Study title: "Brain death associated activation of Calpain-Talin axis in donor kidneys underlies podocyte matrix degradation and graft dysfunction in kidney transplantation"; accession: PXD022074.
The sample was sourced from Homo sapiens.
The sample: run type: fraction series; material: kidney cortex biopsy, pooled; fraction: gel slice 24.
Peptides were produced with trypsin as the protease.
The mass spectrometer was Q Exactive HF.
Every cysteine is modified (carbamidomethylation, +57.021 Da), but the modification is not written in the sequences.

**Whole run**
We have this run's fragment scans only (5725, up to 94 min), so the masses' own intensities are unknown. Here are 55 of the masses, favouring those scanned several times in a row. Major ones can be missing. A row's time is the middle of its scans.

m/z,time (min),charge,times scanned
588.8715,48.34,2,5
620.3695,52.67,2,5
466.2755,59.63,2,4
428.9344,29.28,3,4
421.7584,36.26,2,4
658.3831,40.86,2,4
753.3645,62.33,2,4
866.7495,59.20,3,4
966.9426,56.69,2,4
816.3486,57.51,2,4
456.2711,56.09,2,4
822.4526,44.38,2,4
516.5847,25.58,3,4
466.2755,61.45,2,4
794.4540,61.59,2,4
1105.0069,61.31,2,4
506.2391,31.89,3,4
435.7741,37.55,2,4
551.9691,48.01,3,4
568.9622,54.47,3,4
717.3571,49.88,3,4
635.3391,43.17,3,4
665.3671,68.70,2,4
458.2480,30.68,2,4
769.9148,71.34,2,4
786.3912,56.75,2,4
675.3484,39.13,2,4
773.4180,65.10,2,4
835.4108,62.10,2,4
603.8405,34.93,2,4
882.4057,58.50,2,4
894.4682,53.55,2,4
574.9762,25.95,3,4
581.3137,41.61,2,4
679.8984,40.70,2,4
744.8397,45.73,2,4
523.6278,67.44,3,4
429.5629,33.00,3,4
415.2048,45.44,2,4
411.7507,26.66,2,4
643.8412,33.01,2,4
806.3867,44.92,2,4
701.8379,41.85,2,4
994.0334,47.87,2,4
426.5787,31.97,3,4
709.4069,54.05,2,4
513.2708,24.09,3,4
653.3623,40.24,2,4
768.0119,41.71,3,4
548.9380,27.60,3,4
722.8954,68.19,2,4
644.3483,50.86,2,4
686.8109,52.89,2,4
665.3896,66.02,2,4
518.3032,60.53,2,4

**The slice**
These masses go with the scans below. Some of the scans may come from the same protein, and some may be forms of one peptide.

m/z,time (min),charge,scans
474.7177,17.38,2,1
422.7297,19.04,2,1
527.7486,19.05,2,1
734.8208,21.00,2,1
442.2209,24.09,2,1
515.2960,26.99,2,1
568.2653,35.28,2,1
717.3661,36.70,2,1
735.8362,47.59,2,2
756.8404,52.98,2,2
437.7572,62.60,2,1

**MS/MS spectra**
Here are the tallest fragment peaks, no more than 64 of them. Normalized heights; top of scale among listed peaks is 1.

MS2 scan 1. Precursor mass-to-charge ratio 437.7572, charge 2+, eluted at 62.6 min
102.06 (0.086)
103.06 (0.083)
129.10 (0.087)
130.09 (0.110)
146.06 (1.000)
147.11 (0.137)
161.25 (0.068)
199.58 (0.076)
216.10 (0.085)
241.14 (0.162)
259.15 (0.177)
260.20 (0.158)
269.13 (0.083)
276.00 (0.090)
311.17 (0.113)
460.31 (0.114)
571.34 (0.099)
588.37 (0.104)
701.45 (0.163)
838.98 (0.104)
Peak identities:
| m/z | ion |
|---|---|
| 147.11 | y1+ |
| 260.20 | y2+ |
| 460.31 | y4+ |
| 588.37 | y5+ |
| 701.45 | y6+ |
| 129.10 | y1-H2O+ |
| 130.09 | y1-NH3+ |
| 571.34 | y5-NH3+ |
| 269.13 | b2-H2O+ |
| 146.06 | a1+ |
| 259.15 | a2+ |
| 216.10 | int. QS |
Putative peptide: [Acetyl]-MLQSIIK
Est. probability: 0.98
Other possibilities: none

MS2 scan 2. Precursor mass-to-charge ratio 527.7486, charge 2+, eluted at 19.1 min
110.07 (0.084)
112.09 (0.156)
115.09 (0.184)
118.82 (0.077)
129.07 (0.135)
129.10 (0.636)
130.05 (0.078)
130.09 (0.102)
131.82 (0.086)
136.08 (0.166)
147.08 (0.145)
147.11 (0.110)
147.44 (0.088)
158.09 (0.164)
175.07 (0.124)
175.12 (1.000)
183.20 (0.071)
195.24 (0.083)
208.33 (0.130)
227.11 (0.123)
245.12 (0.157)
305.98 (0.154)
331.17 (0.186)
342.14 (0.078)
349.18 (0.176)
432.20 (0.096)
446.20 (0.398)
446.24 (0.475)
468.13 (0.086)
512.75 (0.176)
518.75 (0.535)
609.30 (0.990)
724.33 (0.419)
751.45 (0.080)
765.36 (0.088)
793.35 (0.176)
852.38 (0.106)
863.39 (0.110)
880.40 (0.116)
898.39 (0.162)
Peak identities:
| m/z | ion |
|---|---|
| 175.12 | y1+ |
| 349.18 | y3+ |
| 446.24 | y4+ |
| 609.30 | y5+ |
| 724.33 | y6+ |
| 175.07 | b2+ |
| 331.17 | b3+ |
| 446.20 | b4+ |
| 793.35 | b7+ |
| 158.09 | y1-NH3+ |
| 245.12 | y2-NH3+ |
| 863.39 | y7-NH3+ |
| 432.20 | y7-NH3++ |
| 147.08 | a2+ |
| 765.36 | a7+ |
| 518.75 | p-H2O++ |
| 112.09 | imm. R-NH3 |
| 136.08 | imm. Y |
Putative peptide: SSRDYPSSR
Est. probability: 0.99
Other possibilities: none

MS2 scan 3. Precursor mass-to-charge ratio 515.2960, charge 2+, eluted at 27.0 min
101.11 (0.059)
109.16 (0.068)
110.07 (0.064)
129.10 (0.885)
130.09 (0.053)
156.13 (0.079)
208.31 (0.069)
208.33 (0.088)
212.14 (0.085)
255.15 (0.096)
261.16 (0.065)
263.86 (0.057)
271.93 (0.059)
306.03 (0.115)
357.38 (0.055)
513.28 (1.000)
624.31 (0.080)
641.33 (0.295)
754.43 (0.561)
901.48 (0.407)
Peak identities:
| m/z | ion |
|---|---|
| 513.28 | y5+ |
| 641.33 | y6+ |
| 754.43 | y7+ |
| 901.48 | y8+ |
| 255.15 | y2-NH3+ |
| 624.31 | y6-NH3+ |
| 101.11 | a1+ |
| 261.16 | int. FL |
Putative peptide: KFLQPGSPR
Est. probability: 0.99
Other possibilities: none

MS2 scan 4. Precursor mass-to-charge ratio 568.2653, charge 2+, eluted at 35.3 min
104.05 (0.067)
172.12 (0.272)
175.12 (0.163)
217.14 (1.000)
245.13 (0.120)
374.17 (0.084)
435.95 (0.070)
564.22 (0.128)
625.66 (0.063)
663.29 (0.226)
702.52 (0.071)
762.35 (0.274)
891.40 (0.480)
Peak identities:
| m/z | ion |
|---|---|
| 175.12 | y1+ |
| 564.22 | y4+ |
| 663.29 | y5+ |
| 762.35 | y6+ |
| 891.40 | y7+ |
| 245.13 | b2+ |
| 374.17 | b3+ |
| 217.14 | a2+ |
| 104.05 | imm. M |
Putative peptide: MIEVVCNDR
Est. probability: 0.99
Other possibilities: none

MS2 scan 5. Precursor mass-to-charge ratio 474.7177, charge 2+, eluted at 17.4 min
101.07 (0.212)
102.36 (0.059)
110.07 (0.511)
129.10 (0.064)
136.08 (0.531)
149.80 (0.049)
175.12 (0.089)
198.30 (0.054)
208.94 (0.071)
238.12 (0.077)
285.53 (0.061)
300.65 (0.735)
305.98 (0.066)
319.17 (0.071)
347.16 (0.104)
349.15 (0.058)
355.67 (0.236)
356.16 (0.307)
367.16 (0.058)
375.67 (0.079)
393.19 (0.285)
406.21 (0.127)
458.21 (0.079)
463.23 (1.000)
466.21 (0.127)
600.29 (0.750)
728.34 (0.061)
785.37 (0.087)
Peak identities:
| m/z | ion |
|---|---|
| 175.12 | y1+ |
| 319.17 | y3+ |
| 406.21 | y4+ |
| 463.23 | y5+ |
| 600.29 | y6+ |
| 300.65 | y6++ |
| 728.34 | y7+ |
| 785.37 | y8+ |
| 393.19 | y8++ |
| 349.15 | b3+ |
| 355.67 | y7-H2O++ |
| 356.16 | y7-NH3++ |
| 466.21 | p-NH3++ |
| 101.07 | imm. Q |
| 110.07 | imm. H |
| 136.08 | imm. Y |
Putative peptide: YGQHGSGSR
Est. probability: 0.99
Other possibilities: none

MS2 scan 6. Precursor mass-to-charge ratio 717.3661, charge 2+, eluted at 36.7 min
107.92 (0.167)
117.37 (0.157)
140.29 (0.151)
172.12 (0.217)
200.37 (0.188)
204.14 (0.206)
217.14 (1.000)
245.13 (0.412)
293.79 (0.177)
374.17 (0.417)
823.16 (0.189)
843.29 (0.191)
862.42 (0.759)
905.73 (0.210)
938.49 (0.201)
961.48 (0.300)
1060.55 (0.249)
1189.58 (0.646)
Compared with scan 4, this peptide measures about 298.20 Da heavier. The peaks in common include scan 4's b2+ and b3+. Moved by the same mass: scan 4's y4+ to 862.42 (y7+ here), y5+ to 961.48 (y8+ here), y6+ to 1060.55 (y9+ here), y7+ to 1189.58 (y10+ here).
Peak identities:
| m/z | ion |
|---|---|
| 204.14 | y2+ |
| 862.42 | y7+ |
| 961.48 | y8+ |
| 1060.55 | y9+ |
| 1189.58 | y10+ |
| 245.13 | b2+ |
| 374.17 | b3+ |
| 217.14 | a2+ |
Putative peptide: MIEVVCNDRLGK
Est. probability: 0.90
Other possibilities: none

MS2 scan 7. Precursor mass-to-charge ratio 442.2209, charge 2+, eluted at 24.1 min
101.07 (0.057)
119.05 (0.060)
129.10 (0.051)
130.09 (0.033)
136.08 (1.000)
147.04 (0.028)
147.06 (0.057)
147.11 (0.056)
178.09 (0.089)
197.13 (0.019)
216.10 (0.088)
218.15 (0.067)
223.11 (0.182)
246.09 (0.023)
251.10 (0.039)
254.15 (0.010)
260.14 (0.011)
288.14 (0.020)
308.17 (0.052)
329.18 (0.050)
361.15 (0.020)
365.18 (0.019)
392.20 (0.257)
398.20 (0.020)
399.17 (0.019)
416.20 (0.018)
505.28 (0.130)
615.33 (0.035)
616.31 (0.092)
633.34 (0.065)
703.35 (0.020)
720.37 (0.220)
Peak identities:
| m/z | ion |
|---|---|
| 147.11 | y1+ |
| 505.28 | y4+ |
| 633.34 | y5+ |
| 720.37 | y6+ |
| 251.10 | b2+ |
| 129.10 | y1-H2O+ |
| 130.09 | y1-NH3+ |
| 616.31 | y5-NH3+ |
| 703.35 | y6-NH3+ |
| 361.15 | b3-H2O+ |
| 223.11 | a2+ |
| 216.10 | int. SQ |
| 101.07 | imm. Q |
| 136.08 | imm. Y |
Putative peptide: YSQQMVK
Est. probability: 0.95
Other possibilities: none

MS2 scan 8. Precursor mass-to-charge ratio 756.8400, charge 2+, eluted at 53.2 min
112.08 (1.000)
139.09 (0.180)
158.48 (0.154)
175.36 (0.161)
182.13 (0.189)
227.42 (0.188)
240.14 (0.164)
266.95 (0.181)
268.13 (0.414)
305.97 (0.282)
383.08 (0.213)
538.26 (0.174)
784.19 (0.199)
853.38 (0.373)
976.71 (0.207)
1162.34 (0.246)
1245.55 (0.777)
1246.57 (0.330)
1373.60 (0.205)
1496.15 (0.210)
Peak identities:
| m/z | ion |
|---|---|
| 538.26 | y4+ |
| 853.38 | y6+ |
| 1245.55 | y9+ |
| 1373.60 | y10+ |
| 268.13 | b2+ |
| 112.08 | a1+ |
| 240.14 | a2+ |
Putative peptide: [Acetyl]-PQYQTWEEFSR
Est. probability: 0.90
Other possibilities: none

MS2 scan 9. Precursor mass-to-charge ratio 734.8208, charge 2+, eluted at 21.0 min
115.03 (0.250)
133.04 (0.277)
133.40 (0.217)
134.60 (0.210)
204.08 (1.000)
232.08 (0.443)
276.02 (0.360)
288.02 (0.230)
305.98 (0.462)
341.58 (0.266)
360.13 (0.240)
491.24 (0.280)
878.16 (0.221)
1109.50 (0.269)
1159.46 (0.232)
Peak identities:
| m/z | ion |
|---|---|
| 491.24 | y5+ |
| 1109.50 | y10+ |
| 232.08 | b2+ |
| 360.13 | b3+ |
| 133.04 | a1+ |
| 204.08 | a2+ |
Putative peptide: CAQGCICKGASEK
Est. probability: 0.90
Other possibilities: none

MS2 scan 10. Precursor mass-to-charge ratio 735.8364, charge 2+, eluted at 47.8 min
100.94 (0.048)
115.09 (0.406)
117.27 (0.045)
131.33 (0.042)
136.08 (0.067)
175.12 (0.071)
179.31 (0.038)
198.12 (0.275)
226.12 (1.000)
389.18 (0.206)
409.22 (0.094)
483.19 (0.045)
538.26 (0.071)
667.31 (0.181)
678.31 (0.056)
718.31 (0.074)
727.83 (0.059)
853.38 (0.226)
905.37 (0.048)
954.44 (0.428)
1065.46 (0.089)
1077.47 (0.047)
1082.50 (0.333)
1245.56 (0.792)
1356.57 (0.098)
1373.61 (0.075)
Relative to scan 8, the neutral mass is about 42.01 Da lighter. The peaks in common include scan 8's y4+, y6+, y9+ and y10+. Shifted by that mass: scan 8's b2+ to 226.12.
Peak identities:
| m/z | ion |
|---|---|
| 175.12 | y1+ |
| 409.22 | y3+ |
| 538.26 | y4+ |
| 667.31 | y5+ |
| 853.38 | y6+ |
| 954.44 | y7+ |
| 1082.50 | y8+ |
| 1245.56 | y9+ |
| 1373.61 | y10+ |
| 226.12 | b2+ |
| 389.18 | b3+ |
| 1065.46 | y8-NH3+ |
| 1356.57 | y10-NH3+ |
| 678.31 | y10-H2O++ |
| 198.12 | a2+ |
| 136.08 | imm. Y |
Putative peptide: PQYQTWEEFSR
Est. probability: 0.99
Other possibilities: none

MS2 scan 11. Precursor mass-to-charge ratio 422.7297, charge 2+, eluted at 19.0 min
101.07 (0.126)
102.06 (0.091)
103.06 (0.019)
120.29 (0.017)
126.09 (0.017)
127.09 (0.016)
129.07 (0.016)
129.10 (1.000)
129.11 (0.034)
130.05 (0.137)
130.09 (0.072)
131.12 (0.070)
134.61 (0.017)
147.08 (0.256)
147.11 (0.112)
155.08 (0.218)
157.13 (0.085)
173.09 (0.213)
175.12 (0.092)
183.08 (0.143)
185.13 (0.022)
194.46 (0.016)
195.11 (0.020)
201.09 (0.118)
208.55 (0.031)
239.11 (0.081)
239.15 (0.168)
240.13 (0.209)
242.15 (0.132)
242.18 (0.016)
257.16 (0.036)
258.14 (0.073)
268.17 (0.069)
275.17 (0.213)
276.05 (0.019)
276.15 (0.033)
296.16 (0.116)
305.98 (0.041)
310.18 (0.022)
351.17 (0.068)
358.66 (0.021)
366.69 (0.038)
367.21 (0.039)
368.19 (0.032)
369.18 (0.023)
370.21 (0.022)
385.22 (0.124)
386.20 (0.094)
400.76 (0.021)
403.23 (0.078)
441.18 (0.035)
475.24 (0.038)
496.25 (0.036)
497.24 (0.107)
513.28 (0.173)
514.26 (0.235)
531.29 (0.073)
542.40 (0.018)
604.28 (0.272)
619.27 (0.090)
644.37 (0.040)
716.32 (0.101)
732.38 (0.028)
Peak identities:
| m/z | ion |
|---|---|
| 147.08 | y1+ |
| 275.17 | y2+ |
| 403.23 | y3+ |
| 531.29 | y4+ |
| 644.37 | y5+ |
| 201.09 | b2+ |
| 129.07 | y1-H2O+ |
| 130.05 | y1-NH3+ |
| 257.16 | y2-H2O+ |
| 258.14 | y2-NH3+ |
| 385.22 | y3-H2O+ |
| 386.20 | y3-NH3+ |
| 513.28 | y4-H2O+ |
| 514.26 | y4-NH3+ |
| 183.08 | b2-H2O+ |
| 296.16 | b3-H2O+ |
| 102.06 | a1+ |
| 173.09 | a2+ |
| 370.21 | int. LQQ |
| 101.07 | imm. Q |
| 103.06 | a1+ 13C |
Putative peptide: EALQQKQ
Est. probability: 0.90
Other possibilities: none

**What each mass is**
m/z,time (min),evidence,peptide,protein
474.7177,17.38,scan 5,YGQHGSGSR,"HRNR, a contaminant"
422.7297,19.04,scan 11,EALQQKQ,LSM2
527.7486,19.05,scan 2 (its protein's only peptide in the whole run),SSRDYPSSR,RBMX (or a close relative) (rests on one peptide)
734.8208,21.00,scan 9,CAQGCICKGASEK,MT1G (or a close relative)
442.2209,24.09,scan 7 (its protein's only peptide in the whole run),YSQQMVK,TRRAP (rests on one peptide)
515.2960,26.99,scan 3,KFLQPGSPR,GSTA1 (or a close relative)
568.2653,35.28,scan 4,MIEVVCNDR,UBL5
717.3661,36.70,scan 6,MIEVVCNDRLGK,UBL5
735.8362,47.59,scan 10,PQYQTWEEFSR,SRP9
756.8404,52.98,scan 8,[Acetyl]-PQYQTWEEFSR,SRP9
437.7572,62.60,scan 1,[Acetyl]-MLQSIIK,ATP5MJ (or a close relative)

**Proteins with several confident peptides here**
- Scans 4 and 6: 2 peptides of Ubiquitin-like protein 5 (UBL5, Q9BZL1). These scans cover residues 1-12 of its 73 residues.